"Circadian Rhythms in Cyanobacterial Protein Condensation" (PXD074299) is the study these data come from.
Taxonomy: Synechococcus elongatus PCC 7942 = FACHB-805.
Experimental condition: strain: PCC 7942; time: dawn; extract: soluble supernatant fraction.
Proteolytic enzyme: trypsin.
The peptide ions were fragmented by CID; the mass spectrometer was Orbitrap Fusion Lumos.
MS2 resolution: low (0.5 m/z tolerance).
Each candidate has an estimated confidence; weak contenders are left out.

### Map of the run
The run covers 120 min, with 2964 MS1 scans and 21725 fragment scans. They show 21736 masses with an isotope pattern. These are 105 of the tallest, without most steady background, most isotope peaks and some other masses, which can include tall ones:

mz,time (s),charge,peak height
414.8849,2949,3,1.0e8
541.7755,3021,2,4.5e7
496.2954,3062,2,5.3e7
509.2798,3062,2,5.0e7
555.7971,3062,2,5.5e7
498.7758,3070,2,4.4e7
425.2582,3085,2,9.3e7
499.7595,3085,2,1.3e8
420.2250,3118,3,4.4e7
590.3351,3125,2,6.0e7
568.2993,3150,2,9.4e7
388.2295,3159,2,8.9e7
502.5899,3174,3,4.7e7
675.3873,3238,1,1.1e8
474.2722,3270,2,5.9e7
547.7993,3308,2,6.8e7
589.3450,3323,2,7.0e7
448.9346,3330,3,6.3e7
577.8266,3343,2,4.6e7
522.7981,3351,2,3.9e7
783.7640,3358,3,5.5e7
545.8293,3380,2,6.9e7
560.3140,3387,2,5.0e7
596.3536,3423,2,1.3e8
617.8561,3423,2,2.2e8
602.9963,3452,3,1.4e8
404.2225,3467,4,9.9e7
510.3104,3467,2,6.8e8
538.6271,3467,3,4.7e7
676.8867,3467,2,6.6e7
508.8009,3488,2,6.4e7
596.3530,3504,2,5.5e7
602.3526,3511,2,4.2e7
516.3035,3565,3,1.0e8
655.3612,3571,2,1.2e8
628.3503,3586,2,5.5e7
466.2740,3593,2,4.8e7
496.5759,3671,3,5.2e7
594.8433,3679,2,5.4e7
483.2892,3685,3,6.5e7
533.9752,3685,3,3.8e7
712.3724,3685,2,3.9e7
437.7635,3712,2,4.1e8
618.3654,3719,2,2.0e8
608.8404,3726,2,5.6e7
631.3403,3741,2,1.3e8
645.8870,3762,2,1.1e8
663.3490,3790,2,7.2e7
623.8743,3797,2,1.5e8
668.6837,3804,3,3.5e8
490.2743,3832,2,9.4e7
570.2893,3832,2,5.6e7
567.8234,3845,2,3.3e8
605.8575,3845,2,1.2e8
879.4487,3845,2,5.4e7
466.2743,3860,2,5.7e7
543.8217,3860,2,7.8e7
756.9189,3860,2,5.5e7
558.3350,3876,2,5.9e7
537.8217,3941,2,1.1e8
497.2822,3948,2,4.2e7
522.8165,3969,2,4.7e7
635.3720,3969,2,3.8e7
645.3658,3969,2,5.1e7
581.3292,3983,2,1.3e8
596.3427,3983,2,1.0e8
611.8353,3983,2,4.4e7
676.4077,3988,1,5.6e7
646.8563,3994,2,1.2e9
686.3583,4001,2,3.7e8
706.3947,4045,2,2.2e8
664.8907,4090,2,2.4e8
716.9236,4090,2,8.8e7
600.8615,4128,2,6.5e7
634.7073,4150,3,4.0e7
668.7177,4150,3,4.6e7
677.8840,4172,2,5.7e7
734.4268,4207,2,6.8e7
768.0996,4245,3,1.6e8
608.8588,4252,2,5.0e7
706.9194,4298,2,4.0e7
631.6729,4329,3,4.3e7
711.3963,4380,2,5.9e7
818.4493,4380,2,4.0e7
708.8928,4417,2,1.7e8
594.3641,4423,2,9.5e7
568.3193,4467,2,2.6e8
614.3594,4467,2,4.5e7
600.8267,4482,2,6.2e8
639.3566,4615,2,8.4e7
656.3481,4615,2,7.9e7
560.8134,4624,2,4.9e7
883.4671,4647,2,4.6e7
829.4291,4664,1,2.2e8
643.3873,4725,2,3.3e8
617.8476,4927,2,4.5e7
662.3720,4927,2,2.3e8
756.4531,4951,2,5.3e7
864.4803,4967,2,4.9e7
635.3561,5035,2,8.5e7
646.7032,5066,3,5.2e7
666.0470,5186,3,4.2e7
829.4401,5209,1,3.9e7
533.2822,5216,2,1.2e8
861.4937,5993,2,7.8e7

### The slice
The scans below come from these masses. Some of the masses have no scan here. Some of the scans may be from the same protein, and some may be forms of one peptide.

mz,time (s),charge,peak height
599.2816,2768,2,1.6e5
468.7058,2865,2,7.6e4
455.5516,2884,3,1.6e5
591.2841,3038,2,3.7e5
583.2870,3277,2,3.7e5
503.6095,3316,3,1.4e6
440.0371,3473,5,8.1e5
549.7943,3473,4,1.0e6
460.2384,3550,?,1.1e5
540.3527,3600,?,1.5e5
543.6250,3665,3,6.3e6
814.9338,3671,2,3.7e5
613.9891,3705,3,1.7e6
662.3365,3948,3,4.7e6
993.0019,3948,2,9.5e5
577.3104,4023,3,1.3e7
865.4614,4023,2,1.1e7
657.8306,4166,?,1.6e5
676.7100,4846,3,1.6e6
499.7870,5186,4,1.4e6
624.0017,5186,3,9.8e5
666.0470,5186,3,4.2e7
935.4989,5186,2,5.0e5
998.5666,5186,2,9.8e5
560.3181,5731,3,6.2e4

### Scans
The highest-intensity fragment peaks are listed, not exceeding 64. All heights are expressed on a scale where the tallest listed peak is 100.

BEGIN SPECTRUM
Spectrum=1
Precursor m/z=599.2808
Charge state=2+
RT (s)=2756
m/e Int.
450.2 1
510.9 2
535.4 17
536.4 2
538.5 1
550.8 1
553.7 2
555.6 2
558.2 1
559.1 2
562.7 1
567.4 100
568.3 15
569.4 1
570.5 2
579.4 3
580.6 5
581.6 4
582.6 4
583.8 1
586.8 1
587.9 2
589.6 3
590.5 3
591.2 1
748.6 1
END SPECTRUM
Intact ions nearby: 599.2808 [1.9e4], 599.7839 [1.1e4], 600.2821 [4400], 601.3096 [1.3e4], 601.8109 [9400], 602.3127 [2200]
Possible peptides:
#1 [TMT6plex]-M[Oxidation]NQEM[Oxidation]QR (confidence 90%)
From: Ferredoxin--NADP reductase (Synpcc7942_0978, Q31PL1)
Peaks accounted for:
y4 579.4
precursor-H2O^2+ 590.5

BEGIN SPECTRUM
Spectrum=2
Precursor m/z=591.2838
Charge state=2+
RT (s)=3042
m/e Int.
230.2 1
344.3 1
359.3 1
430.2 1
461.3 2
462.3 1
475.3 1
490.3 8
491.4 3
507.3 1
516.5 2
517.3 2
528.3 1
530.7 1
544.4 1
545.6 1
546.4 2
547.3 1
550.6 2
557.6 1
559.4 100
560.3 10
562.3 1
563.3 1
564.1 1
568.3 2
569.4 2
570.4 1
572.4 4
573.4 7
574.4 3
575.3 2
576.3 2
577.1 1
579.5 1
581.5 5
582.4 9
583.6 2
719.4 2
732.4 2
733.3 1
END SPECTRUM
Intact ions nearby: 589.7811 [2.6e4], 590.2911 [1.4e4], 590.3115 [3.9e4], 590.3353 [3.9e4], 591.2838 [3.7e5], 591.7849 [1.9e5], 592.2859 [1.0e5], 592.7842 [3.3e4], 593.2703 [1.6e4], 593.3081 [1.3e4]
Possible peptides:
#1 [TMT6plex]-MNQEM[Oxidation]QR (confidence 70%)
#2 [TMT6plex]-M[Oxidation]NQEMQR (confidence 20%)
From: Ferredoxin--NADP reductase (Synpcc7942_0978, Q31PL1)
Fragments explained for the leading candidate:
precursor-H2O^2+ 582.4

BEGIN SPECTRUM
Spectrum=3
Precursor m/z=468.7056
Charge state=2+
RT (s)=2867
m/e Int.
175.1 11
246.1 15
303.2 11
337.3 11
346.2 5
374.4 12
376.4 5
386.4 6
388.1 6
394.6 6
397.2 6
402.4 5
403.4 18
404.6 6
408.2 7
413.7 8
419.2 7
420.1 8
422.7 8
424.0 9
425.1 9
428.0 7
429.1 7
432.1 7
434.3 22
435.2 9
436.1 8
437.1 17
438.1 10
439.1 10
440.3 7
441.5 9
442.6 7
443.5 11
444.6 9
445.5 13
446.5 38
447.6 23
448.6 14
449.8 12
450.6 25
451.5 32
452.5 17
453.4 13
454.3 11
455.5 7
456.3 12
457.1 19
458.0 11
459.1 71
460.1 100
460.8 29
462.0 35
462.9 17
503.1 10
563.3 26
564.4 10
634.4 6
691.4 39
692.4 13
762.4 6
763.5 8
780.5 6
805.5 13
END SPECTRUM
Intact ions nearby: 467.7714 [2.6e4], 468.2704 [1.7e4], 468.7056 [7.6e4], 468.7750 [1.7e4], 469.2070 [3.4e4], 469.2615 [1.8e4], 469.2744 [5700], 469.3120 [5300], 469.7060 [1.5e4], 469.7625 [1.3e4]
Possible peptides:
#1 MNQEMQR (confidence 99%)
From: Ferredoxin--NADP reductase (Synpcc7942_0978, Q31PL1)
Peaks accounted for:
y1 175.1
b2 246.1
y2 303.2
y6^2+ 403.4
y3 434.3
y3 M+1 435.2
precursor-H2O^2+ 460.1
b4 503.1
y4 563.3
y4 M+1 564.4
b5 634.4
y5 691.4
y5 M+1 692.4
b6 762.4
y6 805.5

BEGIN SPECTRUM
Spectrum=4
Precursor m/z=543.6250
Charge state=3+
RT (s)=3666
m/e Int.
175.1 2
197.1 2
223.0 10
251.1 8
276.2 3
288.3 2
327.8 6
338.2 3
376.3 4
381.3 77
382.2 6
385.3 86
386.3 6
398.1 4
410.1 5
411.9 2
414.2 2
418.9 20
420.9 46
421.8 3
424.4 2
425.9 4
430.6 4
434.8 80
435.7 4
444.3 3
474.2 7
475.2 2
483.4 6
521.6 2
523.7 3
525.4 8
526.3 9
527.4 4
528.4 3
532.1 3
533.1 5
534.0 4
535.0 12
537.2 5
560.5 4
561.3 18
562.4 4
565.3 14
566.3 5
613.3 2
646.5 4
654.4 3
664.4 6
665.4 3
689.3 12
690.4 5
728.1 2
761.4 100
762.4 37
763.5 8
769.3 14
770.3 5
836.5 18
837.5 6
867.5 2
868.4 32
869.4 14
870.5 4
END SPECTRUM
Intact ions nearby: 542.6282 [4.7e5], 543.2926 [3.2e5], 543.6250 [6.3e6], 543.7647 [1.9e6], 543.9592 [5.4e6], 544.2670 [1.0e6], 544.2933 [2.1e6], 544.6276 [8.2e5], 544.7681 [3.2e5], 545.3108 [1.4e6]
Possible peptides:
#1 [TMT6plex]-HSAEDVPVNIYR (confidence 99%)
From: Ferredoxin--NADP reductase (Synpcc7942_0978, Q31PL1)
Peaks accounted for:
y1 175.1
y2 338.2
y6^2+ 381.3
b5^2+ 385.3
b6^2+ 434.8
b7^2+ 483.4
b3 525.4
y4 565.3
y4 M+1 566.3
b4 654.4
y5 664.4
y5 M+1 665.4
y6 761.4
y6 M+1 762.4
b5 769.3
b5 M+1 770.3
b6 868.4
b6 M+1 869.4

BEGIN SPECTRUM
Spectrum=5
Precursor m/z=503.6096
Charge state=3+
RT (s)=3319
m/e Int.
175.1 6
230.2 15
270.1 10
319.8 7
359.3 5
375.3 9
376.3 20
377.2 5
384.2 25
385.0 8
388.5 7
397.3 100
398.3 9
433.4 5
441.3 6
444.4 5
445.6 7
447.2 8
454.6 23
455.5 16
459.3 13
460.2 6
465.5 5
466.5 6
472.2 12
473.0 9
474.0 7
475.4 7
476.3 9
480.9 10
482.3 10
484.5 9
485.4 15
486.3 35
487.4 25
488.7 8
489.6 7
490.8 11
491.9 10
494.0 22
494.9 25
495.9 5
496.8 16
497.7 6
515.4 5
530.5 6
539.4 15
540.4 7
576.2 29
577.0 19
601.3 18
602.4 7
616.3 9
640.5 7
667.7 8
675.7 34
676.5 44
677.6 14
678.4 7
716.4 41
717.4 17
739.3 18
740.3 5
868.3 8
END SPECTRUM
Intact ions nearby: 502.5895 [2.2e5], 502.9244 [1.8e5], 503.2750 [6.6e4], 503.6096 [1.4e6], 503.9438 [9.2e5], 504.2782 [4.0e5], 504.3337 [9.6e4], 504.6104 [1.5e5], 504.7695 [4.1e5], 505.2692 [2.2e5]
Possible peptides:
#1 [TMT6plex]-EIEDC[Carbamidomethyl]TRK[TMT6plex] (confidence 95%)
From: Ferrochelatase (hemH, Q31S00)
Peaks accounted for:
y1 376.3
y1 M+1 377.2
y4^2+ 397.3
a2 444.4
y5^2+ 454.6
b2 472.2
y2-NH3 515.4
y7^2+ 576.2
b3 601.3
b3 M+1 602.4
b4 716.4
b4 M+1 717.4

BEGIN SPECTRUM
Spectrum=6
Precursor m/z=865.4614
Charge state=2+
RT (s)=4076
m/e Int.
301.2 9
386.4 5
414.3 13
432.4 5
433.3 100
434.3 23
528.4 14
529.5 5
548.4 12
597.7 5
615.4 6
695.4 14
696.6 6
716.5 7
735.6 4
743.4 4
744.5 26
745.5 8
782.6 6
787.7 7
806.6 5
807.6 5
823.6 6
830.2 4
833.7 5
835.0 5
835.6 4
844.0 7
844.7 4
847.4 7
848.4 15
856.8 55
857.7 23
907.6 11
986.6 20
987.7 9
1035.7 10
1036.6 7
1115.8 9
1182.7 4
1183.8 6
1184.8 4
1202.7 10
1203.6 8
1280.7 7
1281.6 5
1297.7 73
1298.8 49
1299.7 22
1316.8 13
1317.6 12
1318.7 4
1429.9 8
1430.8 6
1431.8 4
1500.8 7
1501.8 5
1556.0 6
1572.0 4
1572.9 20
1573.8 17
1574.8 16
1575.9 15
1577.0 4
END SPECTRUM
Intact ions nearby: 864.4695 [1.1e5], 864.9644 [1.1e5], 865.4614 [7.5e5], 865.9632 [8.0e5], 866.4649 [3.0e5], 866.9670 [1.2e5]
Possible peptides:
#1 [TMT6plex]-AINSEYQFN[Deamidated]GK[TMT6plex] (confidence 99%)
From: Ferredoxin--NADP reductase (Synpcc7942_0978, Q31PL1)
Peaks accounted for:
b1 301.2
a2 386.4
b2 414.3
y2 433.3
y2 M+1 434.3
b3 528.4
b3 M+1 529.5
y3 548.4
b4 615.4
y4 695.4
y4 M+1 696.6
a5 716.5
b5 744.5
b5 M+1 745.5
y5-NH3 806.6
y5 823.6
precursor-H2O^2+ 856.8
b6 907.6
y6 986.6
y6 M+1 987.7
b7 1035.7
b7 M+1 1036.6
y7 1115.8
b8 1182.7
y8 1202.7
y8 M+1 1203.6
b9-NH3 1280.7
b9-NH3 M+1 1281.6
b9 1297.7
b9 M+1 1298.8
y9 1316.8
y9 M+1 1317.6
y10 1429.9
y10 M+1 1430.8

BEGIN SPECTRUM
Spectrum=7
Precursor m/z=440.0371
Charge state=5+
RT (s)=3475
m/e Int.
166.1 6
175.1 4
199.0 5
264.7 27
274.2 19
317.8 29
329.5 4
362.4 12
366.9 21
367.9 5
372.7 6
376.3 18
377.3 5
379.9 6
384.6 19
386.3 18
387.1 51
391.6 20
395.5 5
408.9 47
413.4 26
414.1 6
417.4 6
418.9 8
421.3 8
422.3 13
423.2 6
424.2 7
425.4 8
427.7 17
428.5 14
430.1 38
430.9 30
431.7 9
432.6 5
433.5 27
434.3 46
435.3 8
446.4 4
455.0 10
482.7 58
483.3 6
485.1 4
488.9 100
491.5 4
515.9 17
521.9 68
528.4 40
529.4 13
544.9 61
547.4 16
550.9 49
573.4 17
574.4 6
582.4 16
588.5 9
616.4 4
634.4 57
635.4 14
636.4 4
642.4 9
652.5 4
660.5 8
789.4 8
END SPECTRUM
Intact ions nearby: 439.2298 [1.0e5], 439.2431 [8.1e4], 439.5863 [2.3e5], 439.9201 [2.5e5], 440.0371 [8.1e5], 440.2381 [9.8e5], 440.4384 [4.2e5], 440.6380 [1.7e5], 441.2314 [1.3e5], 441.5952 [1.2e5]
Possible peptides:
#1 [TMT6plex]-HGDHVDDK[TMT6plex]TVSLC[Carbamidomethyl]VR (confidence 90%)
From: Ferredoxin--NADP reductase (Synpcc7942_0978, Q31PL1)
Peaks accounted for:
y1 175.1
y2 274.2
y5^2+ 317.8
b2 424.2
y3 434.3
y3 M+1 435.3
b9^3+ 488.9
b10^3+ 521.9
y4 547.4
b11^3+ 550.9
y5-H2O 616.4
y5 634.4
y5 M+1 635.4

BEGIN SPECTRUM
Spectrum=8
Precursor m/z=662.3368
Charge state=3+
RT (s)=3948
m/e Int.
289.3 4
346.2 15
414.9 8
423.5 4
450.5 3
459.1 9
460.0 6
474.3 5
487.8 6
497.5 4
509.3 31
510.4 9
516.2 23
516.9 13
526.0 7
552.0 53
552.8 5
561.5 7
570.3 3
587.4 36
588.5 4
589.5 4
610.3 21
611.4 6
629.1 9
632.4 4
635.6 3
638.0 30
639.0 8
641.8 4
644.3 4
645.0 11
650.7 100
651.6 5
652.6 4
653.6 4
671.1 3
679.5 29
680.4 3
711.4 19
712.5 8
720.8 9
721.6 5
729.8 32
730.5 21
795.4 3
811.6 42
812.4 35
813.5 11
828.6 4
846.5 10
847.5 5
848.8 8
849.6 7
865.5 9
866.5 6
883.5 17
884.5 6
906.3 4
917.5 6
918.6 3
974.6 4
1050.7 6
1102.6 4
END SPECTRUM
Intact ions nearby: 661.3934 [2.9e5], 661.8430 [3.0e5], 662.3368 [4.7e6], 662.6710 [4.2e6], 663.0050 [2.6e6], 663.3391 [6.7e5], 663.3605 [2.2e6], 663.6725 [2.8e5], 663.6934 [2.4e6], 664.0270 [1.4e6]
Possible peptides:
#1 [TMT6plex]-MLN[Deamidated]ASVAGGAATTTYGNR (confidence 95%)
From: Ferredoxin--NADP reductase (Synpcc7942_0978, Q31PL1)
Peaks accounted for:
y2 289.3
y3 346.2
b2 474.3
y4 509.3
y4 M+1 510.4
b9^2+ 516.2
b10^2+ 552.0
y12^2+ 570.3
b11^2+ 587.4
b3 589.5
y5 610.3
y5 M+1 611.4
b12-H2O^2+ 629.1
a4 632.4
b12^2+ 638.0
b13-H2O^2+ 679.5
y6 711.4
y6 M+1 712.5
b14-H2O^2+ 729.8
y7-NH3 795.4
b15-H2O^2+ 811.6
y7 812.4
y7 M+1 813.5
b6-H2O 828.6
b6 846.5
b6 M+1 847.5
y8-H2O 865.5
y8 883.5
y8 M+1 884.5
b7 917.5
b7 M+1 918.6
b8 974.6
b10 1102.6

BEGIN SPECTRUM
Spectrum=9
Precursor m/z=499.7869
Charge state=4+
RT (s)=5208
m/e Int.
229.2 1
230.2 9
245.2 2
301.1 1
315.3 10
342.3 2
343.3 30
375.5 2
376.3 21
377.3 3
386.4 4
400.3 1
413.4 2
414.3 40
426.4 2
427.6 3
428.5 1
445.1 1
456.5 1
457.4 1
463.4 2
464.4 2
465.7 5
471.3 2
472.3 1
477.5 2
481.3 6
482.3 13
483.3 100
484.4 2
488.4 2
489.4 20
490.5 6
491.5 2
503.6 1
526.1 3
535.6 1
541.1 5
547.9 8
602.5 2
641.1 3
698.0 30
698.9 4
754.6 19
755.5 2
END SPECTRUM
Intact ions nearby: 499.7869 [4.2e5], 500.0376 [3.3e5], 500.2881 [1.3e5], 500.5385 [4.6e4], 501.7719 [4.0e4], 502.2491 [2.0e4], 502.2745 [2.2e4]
Possible peptides:
#1 [TMT6plex]-VAEHADEIWNLLK[TMT6plex] (confidence 99%)
From: Ferredoxin--NADP reductase (Synpcc7942_0978, Q31PL1)
Peaks accounted for:
y2^2+ 245.2
y1 376.3
y1 M+1 377.3
b7-H2O^2+ 482.3
y2 489.4
y2 M+1 490.5
b8^2+ 547.9
b9^2+ 641.1
b10^2+ 698.0
b11^2+ 754.6

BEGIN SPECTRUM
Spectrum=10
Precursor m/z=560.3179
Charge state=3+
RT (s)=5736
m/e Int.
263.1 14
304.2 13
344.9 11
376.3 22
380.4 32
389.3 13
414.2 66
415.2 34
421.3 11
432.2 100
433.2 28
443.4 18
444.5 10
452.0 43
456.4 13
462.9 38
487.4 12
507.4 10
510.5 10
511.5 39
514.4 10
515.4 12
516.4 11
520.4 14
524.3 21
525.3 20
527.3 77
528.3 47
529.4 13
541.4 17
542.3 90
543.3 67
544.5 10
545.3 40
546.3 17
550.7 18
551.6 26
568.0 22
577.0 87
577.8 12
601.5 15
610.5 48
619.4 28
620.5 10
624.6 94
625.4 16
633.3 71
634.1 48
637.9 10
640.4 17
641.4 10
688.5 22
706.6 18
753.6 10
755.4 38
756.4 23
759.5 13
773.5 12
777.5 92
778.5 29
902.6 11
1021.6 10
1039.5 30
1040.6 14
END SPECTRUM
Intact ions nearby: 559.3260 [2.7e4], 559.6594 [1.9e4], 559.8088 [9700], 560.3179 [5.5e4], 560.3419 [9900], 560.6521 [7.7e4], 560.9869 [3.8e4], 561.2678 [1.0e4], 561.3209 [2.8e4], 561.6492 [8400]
Possible peptides: no confident match

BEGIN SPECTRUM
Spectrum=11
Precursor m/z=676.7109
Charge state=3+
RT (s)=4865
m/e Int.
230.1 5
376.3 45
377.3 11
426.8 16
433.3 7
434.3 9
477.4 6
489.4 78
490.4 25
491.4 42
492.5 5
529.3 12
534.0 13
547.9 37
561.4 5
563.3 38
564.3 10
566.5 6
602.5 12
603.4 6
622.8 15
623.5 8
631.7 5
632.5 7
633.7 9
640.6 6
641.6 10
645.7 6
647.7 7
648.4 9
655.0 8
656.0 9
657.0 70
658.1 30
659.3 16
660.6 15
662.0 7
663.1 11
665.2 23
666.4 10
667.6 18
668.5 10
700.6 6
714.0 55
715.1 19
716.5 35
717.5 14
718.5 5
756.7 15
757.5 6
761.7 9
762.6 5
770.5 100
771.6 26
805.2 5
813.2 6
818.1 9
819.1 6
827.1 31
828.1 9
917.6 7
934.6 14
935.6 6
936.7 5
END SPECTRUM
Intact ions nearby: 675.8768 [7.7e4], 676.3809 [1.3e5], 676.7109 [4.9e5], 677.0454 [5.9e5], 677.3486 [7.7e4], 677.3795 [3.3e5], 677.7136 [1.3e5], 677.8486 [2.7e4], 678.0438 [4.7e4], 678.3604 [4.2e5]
Against scan 9, this peptide measures about 31.99 Da heavier. Shared peaks include scan 9's b8^2+, y1 and y2. Moved by the same mass, divided by the ion's charge: scan 9's b9^2+ to 657.0, b10^2+ to 714.0, b11^2+ to 770.5.
Possible peptides:
#1 [TMT6plex]-VAEHADEIW[Dioxidation]NLLK[TMT6plex] (confidence 90%)
From: Ferredoxin--NADP reductase (Synpcc7942_0978, Q31PL1)
Peaks accounted for:
y1 376.3
y1 M+1 377.3
b6^2+ 426.8
y2 489.4
y2 M+1 490.4
b7^2+ 491.4
b3 529.3
b8^2+ 547.9
y3 602.5
y3 M+1 603.4
b4-H2O 648.4
b9^2+ 657.0
b10^2+ 714.0
y4 716.5
y4 M+1 717.5
b11^2+ 770.5
b12-H2O^2+ 818.1
b12^2+ 827.1
y5-NH3 917.6
y5 934.6
y5 M+1 935.6

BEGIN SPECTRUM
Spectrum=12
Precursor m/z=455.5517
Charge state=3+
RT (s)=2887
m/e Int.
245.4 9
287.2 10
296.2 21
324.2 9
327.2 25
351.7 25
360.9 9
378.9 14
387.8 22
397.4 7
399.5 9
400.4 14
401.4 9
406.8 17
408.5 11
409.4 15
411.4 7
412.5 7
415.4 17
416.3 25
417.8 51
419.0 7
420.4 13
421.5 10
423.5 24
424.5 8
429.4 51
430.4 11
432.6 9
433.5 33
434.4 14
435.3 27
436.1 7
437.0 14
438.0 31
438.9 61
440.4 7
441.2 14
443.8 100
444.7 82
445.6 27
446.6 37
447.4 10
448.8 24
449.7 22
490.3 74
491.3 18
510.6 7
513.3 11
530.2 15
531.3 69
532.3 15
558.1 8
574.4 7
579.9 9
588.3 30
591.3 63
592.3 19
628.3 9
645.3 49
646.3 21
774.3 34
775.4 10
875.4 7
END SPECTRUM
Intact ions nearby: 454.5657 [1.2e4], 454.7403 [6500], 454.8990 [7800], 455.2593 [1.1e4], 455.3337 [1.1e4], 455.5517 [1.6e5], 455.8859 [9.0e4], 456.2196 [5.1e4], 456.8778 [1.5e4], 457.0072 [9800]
Possible peptides:
#1 [TMT6plex]-DELC[Carbamidomethyl]QEWR (confidence 60%)
From: Uncharacterized protein (Synpcc7942_1988, Q31LQ1), if the peptide is right
Peaks accounted for:
b5-H2O^2+ 429.4
b5^2+ 438.0
y6^2+ 446.6
y3 490.3
y3 M+1 491.3
y7^2+ 510.6
b5 875.4

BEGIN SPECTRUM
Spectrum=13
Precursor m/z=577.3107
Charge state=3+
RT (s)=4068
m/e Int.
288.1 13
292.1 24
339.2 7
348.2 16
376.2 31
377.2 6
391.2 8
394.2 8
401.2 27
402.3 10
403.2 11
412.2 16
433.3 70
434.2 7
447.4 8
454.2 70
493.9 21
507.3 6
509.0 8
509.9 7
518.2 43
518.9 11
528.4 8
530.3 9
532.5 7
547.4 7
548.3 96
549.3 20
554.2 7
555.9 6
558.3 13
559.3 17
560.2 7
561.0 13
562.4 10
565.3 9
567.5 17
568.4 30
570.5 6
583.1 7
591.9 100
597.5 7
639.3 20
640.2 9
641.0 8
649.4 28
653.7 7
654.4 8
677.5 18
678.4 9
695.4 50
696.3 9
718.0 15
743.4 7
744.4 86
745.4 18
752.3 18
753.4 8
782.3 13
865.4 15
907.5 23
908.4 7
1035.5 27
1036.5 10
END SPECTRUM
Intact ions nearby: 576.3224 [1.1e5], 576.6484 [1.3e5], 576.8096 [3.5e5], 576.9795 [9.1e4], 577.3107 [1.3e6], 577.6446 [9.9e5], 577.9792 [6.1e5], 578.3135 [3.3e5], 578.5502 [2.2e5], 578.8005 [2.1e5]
The same neutral mass as scan 6, in a different charge state and at about the same time. The peaks in common include scan 6's b3, b5, b6, b7, y2, y3 and y4.
Possible peptides:
#1 [TMT6plex]-AINSEYQFN[Deamidated]GK[TMT6plex] (confidence 99%)
From: Ferredoxin--NADP reductase (Synpcc7942_0978, Q31PL1)
Peaks accounted for:
y4^2+ 348.2
y1 376.2
y1 M+1 377.2
y5^2+ 412.2
y2 433.3
y2 M+1 434.2
b6^2+ 454.2
y6^2+ 493.9
b7^2+ 518.2
b3 528.4
y3-H2O 530.3
y3 548.3
y3 M+1 549.3
y7^2+ 558.3
b8^2+ 591.9
b9^2+ 649.4
y4 695.4
y4 M+1 696.3
b5 744.4
b5 M+1 745.4
b6 907.5
b6 M+1 908.4
b7 1035.5
b7 M+1 1036.5

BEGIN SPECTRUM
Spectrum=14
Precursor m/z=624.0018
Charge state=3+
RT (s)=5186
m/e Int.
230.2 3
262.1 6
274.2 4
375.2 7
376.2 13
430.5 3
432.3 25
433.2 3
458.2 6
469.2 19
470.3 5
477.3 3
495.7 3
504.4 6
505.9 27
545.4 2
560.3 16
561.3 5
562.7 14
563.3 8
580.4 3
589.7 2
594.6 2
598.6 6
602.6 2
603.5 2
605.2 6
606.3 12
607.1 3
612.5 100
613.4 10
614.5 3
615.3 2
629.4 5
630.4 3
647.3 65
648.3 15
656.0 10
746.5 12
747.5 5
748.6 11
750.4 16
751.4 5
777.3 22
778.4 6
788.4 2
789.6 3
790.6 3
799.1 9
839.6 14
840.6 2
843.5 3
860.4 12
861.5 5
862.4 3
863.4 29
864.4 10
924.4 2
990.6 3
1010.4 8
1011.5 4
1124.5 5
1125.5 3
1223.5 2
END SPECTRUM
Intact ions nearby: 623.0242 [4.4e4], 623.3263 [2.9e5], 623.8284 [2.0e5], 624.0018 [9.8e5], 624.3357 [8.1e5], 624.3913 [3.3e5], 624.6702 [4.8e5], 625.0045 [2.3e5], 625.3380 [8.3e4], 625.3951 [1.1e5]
Possible peptides:
#1 [TMT6plex]-DIYELFNVSQGTVR (confidence 99%)
From: SynR (synR, Q31KD0)
Peaks accounted for:
y2 274.2
y3 375.2
y4 432.3
y4 M+1 433.2
b2 458.2
y9^2+ 504.4
b6^2+ 505.9
y5 560.3
y5 M+1 561.3
b7^2+ 562.7
b8^2+ 612.5
y6-H2O 629.4
y6 647.3
y6 M+1 648.3
b9^2+ 656.0
y7 746.5
y7 M+1 747.5
b11^2+ 748.6
b4 750.4
b4 M+1 751.4
b12^2+ 799.1
b13-H2O^2+ 839.6
y8 860.4
y8 M+1 861.5
b5 863.4
b5 M+1 864.4
b7 1124.5
b7 M+1 1125.5

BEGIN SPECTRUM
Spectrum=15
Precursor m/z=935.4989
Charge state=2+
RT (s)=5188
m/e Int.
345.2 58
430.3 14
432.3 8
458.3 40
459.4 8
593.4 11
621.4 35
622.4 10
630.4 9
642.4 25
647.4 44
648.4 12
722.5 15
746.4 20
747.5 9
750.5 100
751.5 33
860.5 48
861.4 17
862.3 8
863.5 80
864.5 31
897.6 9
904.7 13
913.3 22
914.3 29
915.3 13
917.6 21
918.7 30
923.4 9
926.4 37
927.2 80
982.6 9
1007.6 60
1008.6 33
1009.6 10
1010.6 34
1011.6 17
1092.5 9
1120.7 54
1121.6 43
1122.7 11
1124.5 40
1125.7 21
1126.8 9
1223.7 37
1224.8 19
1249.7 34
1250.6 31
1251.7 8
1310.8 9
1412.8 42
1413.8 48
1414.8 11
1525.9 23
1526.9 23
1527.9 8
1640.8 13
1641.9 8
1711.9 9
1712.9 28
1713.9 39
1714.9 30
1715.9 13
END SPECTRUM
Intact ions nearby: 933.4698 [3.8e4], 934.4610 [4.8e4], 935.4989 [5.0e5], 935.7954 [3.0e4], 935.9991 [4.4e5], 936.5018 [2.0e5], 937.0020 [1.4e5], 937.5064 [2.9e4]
The same neutral mass as scan 14, at another charge and at about the same time. Recurring here: scan 14's b2, b4, b5, b7, y4, y6, y7 and y8.
Possible peptides:
#1 [TMT6plex]-DIYELFNVSQGTVR (confidence 99%)
From: SynR (synR, Q31KD0)
Peaks accounted for:
b1 345.2
a2 430.3
y4 432.3
b2 458.3
b2 M+1 459.4
a3 593.4
b3 621.4
b3 M+1 622.4
y6-NH3 630.4
y6 647.4
y6 M+1 648.4
a4 722.5
y7 746.4
y7 M+1 747.5
b4 750.5
b4 M+1 751.5
y8 860.5
y8 M+1 861.4
b5 863.5
b5 M+1 864.5
precursor-H2O^2+ 926.4
a6 982.6
y9 1007.6
y9 M+1 1008.6
b6 1010.6
b6 M+1 1011.6
y10 1120.7
y10 M+1 1121.6
b7 1124.5
b7 M+1 1125.7
b8 1223.7
b8 M+1 1224.8
y11 1249.7
y11 M+1 1250.6
b9 1310.8
y12 1412.8
y13 1525.9
y13 M+1 1526.9

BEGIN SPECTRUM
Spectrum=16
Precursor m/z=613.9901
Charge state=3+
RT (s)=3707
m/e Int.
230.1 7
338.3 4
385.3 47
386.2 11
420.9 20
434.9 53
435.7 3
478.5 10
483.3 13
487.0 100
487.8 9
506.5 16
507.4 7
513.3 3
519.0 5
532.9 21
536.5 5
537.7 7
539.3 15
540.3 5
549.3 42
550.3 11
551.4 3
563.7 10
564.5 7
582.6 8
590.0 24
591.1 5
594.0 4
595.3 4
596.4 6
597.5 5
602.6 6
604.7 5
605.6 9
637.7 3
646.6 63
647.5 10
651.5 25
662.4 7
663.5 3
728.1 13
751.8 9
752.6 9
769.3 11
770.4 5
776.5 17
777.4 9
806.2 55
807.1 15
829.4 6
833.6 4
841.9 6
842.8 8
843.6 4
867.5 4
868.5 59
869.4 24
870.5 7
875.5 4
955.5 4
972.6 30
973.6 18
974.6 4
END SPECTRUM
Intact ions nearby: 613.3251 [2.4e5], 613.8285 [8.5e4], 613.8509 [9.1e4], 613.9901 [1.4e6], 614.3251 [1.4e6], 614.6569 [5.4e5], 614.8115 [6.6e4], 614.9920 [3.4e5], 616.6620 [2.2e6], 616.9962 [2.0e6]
Against scan 4, the neutral mass is about 211.10 Da heavier. Shared peaks include that scan's b5, b5^2+, b6, b6^2+ and b7^2+. Shifted by that mass: that scan's y1 to 386.2 (y3 here), y2 to 549.3 (y4 here), y4 to 776.5 (y6 here), y5 to 875.5 (y7 here), y6 to 972.6 (y8 here).
Possible peptides:
#1 [TMT6plex]-HSAEDVPVNIYRPN (confidence 99%)
From: Ferredoxin--NADP reductase (Synpcc7942_0978, Q31PL1)
Peaks accounted for:
y2 230.1
b5^2+ 385.3
y3 386.2
b6^2+ 434.9
b7^2+ 483.3
y8^2+ 487.0
b8^2+ 532.9
y9^2+ 536.5
y4 549.3
y4 M+1 550.3
b9^2+ 590.0
y10^2+ 594.0
b10^2+ 646.6
y5 662.4
y5 M+1 663.5
b11^2+ 728.1
b5 769.3
b5 M+1 770.4
y6 776.5
y6 M+1 777.4
b12^2+ 806.2
b6 868.5
b6 M+1 869.4
y7 875.5
y8 972.6
y8 M+1 973.6

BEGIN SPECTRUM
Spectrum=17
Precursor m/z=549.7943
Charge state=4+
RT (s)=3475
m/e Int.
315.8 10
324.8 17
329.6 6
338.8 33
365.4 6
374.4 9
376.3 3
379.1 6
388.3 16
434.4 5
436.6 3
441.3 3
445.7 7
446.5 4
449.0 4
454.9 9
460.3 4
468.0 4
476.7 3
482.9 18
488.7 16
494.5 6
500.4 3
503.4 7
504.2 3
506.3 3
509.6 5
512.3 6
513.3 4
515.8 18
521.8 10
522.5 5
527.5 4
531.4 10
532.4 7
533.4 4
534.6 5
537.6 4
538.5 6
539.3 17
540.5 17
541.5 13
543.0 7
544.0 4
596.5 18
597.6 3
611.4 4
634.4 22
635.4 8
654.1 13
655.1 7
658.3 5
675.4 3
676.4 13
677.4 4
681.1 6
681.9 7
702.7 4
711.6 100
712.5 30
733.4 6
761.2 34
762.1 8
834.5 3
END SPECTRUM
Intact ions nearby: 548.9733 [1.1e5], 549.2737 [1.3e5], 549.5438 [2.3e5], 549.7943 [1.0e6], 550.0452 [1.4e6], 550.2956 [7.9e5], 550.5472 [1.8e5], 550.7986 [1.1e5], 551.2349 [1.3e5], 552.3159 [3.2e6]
The same neutral mass as scan 7, in a different charge state and at about the same time. Recurring here: scan 7's b10^3+, y3 and y5.
Possible peptides:
#1 [TMT6plex]-HGDHVDDK[TMT6plex]TVSLC[Carbamidomethyl]VR (confidence 99%)
From: Ferredoxin--NADP reductase (Synpcc7942_0978, Q31PL1)
Peaks accounted for:
b4^2+ 338.8
b5^2+ 388.3
y3 434.4
b10^3+ 521.8
b3 539.3
y8^2+ 596.5
y5 634.4
y5 M+1 635.4
y9^2+ 654.1
b4 676.4
b4 M+1 677.4
y10^2+ 711.6
y6 733.4
y11^2+ 761.2
y7 834.5

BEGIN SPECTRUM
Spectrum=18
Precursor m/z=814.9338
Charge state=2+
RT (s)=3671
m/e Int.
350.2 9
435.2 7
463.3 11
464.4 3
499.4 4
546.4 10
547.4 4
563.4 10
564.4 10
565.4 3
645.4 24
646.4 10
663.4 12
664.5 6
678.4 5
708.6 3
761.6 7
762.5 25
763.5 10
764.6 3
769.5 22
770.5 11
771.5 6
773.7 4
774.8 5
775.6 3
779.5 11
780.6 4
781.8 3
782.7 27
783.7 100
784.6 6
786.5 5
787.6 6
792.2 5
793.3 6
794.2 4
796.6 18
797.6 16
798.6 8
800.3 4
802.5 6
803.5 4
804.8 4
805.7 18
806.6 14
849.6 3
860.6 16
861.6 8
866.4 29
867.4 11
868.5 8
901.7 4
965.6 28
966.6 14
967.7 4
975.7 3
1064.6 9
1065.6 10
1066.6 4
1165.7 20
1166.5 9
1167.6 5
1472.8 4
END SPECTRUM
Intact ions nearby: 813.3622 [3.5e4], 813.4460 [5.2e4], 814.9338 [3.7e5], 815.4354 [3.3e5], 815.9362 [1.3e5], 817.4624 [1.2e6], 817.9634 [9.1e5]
Possible peptides:
#1 [TMT6plex]-HSAEDVPVNIYR (confidence 99%)
From: Ferredoxin--NADP reductase (Synpcc7942_0978, Q31PL1)
Peaks accounted for:
y6 761.6
b5 769.5
b5 M+1 770.5
y7 860.6
y7 M+1 861.6
b7 965.6
b7 M+1 966.6
y8 975.7
b8 1064.6

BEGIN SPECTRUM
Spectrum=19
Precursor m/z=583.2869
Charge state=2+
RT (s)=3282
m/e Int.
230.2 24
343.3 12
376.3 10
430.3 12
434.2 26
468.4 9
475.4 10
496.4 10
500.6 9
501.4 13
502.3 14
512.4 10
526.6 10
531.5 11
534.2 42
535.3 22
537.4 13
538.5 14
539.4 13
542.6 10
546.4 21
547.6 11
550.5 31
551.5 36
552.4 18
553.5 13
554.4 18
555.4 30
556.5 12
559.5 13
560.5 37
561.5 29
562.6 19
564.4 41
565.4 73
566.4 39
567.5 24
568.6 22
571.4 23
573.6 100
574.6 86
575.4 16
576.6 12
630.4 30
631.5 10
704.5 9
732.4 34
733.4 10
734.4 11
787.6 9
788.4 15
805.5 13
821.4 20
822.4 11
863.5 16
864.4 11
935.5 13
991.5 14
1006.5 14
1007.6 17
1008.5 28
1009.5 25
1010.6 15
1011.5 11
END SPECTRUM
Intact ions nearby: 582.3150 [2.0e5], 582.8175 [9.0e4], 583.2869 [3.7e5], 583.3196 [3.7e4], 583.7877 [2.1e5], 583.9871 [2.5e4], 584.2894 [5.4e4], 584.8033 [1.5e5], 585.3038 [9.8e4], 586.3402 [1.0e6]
Compared with scan 3, this peptide measures about 229.16 Da heavier. Shared peaks include that scan's y3 and y6. Shifted by that mass: scan 3's b2 to 475.4, b4 to 732.4, b5 to 863.5, b6 to 991.5.
Possible peptides:
#1 [TMT6plex]-MNQEMQR (confidence 90%)
From: Ferredoxin--NADP reductase (Synpcc7942_0978, Q31PL1)
Peaks accounted for:
y3 434.2
b2 475.4
b4 732.4
b4 M+1 733.4
y6 805.5
b5 863.5
b5 M+1 864.4
b6 991.5

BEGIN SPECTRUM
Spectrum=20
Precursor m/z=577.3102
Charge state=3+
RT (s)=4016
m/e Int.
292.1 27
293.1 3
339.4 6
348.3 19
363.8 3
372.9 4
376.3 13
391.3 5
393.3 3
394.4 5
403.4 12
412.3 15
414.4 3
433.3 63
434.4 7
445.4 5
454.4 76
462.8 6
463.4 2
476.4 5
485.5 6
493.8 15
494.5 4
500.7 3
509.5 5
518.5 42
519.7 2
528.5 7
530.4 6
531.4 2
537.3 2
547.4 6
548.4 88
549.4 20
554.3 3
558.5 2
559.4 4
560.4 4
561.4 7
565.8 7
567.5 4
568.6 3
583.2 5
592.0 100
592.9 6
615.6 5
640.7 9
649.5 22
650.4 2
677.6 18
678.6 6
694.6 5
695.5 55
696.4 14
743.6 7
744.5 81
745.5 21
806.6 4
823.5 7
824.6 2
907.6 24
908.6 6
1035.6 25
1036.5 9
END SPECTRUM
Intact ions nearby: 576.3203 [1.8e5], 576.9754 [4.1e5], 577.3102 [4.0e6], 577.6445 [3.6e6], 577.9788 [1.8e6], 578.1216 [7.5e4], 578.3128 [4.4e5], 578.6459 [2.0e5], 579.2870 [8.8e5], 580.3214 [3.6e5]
Same neutral mass as scan 6, in a different charge state. Shared peaks include scan 6's b4, b5, b6, b7, y2, y3, y4 and y5.
Possible peptides:
#1 [TMT6plex]-AINSEYQFN[Deamidated]GK[TMT6plex] (confidence 90%)
From: Ferredoxin--NADP reductase (Synpcc7942_0978, Q31PL1)
Peaks accounted for:
y4^2+ 348.3
b5^2+ 372.9
y1 376.3
y5^2+ 412.3
b2 414.4
y2 433.3
y2 M+1 434.4
b6^2+ 454.4
y6^2+ 493.8
b7^2+ 518.5
b3 528.5
y3 548.4
y3 M+1 549.4
y7^2+ 558.5
b8^2+ 592.0
b4 615.6
b9^2+ 649.5
y4 695.5
y4 M+1 696.4
b5 744.5
b5 M+1 745.5
y5 823.5
y5 M+1 824.6
b6 907.6
b6 M+1 908.6
b7 1035.6
b7 M+1 1036.5

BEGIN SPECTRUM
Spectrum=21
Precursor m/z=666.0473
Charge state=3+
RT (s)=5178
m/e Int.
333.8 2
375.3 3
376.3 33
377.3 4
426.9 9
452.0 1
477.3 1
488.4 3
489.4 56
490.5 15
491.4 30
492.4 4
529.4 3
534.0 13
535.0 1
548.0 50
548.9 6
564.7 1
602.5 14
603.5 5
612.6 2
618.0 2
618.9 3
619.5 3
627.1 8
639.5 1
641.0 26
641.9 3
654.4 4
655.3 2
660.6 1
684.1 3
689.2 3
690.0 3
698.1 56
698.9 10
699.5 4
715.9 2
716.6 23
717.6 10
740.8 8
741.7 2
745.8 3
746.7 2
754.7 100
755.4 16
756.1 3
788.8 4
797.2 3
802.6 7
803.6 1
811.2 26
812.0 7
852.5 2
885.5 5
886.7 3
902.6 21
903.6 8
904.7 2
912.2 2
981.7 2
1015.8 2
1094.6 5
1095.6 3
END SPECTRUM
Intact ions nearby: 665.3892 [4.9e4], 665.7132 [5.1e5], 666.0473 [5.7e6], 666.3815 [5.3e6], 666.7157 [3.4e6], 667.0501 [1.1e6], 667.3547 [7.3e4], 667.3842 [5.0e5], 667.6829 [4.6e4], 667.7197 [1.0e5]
The same neutral mass as scan 9, at another charge and at about the same time. Shared peaks include that scan's b8^2+, b9^2+, b10^2+, b11^2+, y1 and y2.
Possible peptides:
#1 [TMT6plex]-VAEHADEIWNLLK[TMT6plex] (confidence 99%)
From: Ferredoxin--NADP reductase (Synpcc7942_0978, Q31PL1)
Peaks accounted for:
b4^2+ 333.8
y1 376.3
y1 M+1 377.3
b6^2+ 426.9
y2 489.4
y2 M+1 490.5
b7^2+ 491.4
b3 529.4
b8^2+ 548.0
y3 602.5
y3 M+1 603.5
b9^2+ 641.0
b10^2+ 698.1
y4 716.6
y4 M+1 717.6
b11^2+ 754.7
b12^2+ 811.2
b6 852.5
y5 902.6
y5 M+1 903.6
b7 981.7
y6 1015.8
b8 1094.6
b8 M+1 1095.6

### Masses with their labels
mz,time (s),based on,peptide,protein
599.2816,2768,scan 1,[TMT6plex]-M[Oxidation]NQEM[Oxidation]QR,Ferredoxin--NADP reductase (Q31PL1)
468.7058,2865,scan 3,MNQEMQR,Ferredoxin--NADP reductase (Q31PL1)
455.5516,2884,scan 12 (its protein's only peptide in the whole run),[TMT6plex]-DELC[Carbamidomethyl]QEWR (uncertain),"Uncharacterized protein (Q31LQ1), if the peptide is right (rests on one peptide)"
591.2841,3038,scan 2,[TMT6plex]-MNQEM[Oxidation]QR (site uncertain),Ferredoxin--NADP reductase (Q31PL1)
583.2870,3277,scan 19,[TMT6plex]-MNQEMQR,Ferredoxin--NADP reductase (Q31PL1)
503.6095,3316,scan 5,[TMT6plex]-EIEDC[Carbamidomethyl]TRK[TMT6plex],hemH
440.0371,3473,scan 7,[TMT6plex]-HGDHVDDK[TMT6plex]TVSLC[Carbamidomethyl]VR,Ferredoxin--NADP reductase (Q31PL1)
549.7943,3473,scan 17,[TMT6plex]-HGDHVDDK[TMT6plex]TVSLC[Carbamidomethyl]VR,Ferredoxin--NADP reductase (Q31PL1)
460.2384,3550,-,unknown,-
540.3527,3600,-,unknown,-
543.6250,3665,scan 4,[TMT6plex]-HSAEDVPVNIYR,Ferredoxin--NADP reductase (Q31PL1)
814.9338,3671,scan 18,[TMT6plex]-HSAEDVPVNIYR,Ferredoxin--NADP reductase (Q31PL1)
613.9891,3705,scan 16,[TMT6plex]-HSAEDVPVNIYRPN,Ferredoxin--NADP reductase (Q31PL1)
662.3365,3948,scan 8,[TMT6plex]-MLN[Deamidated]ASVAGGAATTTYGNR,Ferredoxin--NADP reductase (Q31PL1)
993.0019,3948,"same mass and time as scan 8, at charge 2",[TMT6plex]-MLN[Deamidated]ASVAGGAATTTYGNR,Ferredoxin--NADP reductase (Q31PL1)
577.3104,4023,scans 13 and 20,[TMT6plex]-AINSEYQFN[Deamidated]GK[TMT6plex],Ferredoxin--NADP reductase (Q31PL1)
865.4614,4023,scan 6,[TMT6plex]-AINSEYQFN[Deamidated]GK[TMT6plex],Ferredoxin--NADP reductase (Q31PL1)
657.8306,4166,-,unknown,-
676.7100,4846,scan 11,[TMT6plex]-VAEHADEIW[Dioxidation]NLLK[TMT6plex],Ferredoxin--NADP reductase (Q31PL1)
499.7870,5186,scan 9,[TMT6plex]-VAEHADEIWNLLK[TMT6plex],Ferredoxin--NADP reductase (Q31PL1)
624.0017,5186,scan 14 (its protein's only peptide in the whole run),[TMT6plex]-DIYELFNVSQGTVR,synR (rests on one peptide)
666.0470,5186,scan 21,[TMT6plex]-VAEHADEIWNLLK[TMT6plex],Ferredoxin--NADP reductase (Q31PL1)
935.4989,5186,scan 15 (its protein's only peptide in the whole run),[TMT6plex]-DIYELFNVSQGTVR,synR (rests on one peptide)
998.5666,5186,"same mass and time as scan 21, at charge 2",[TMT6plex]-VAEHADEIWNLLK[TMT6plex],Ferredoxin--NADP reductase (Q31PL1)
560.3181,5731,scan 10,unknown,-

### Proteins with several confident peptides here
- Scans 1, 2, 3, 4, 6, 7, 8, 9, 11, 13, 16, 17, 18, 19, 20 and 21: 7 peptides of Ferredoxin--NADP reductase (Synpcc7942_0978, Q31PL1). These scans cover residues 1-18, 54-60, 106-119, 187-201, 276-286 and 340-352 of its 403 residues.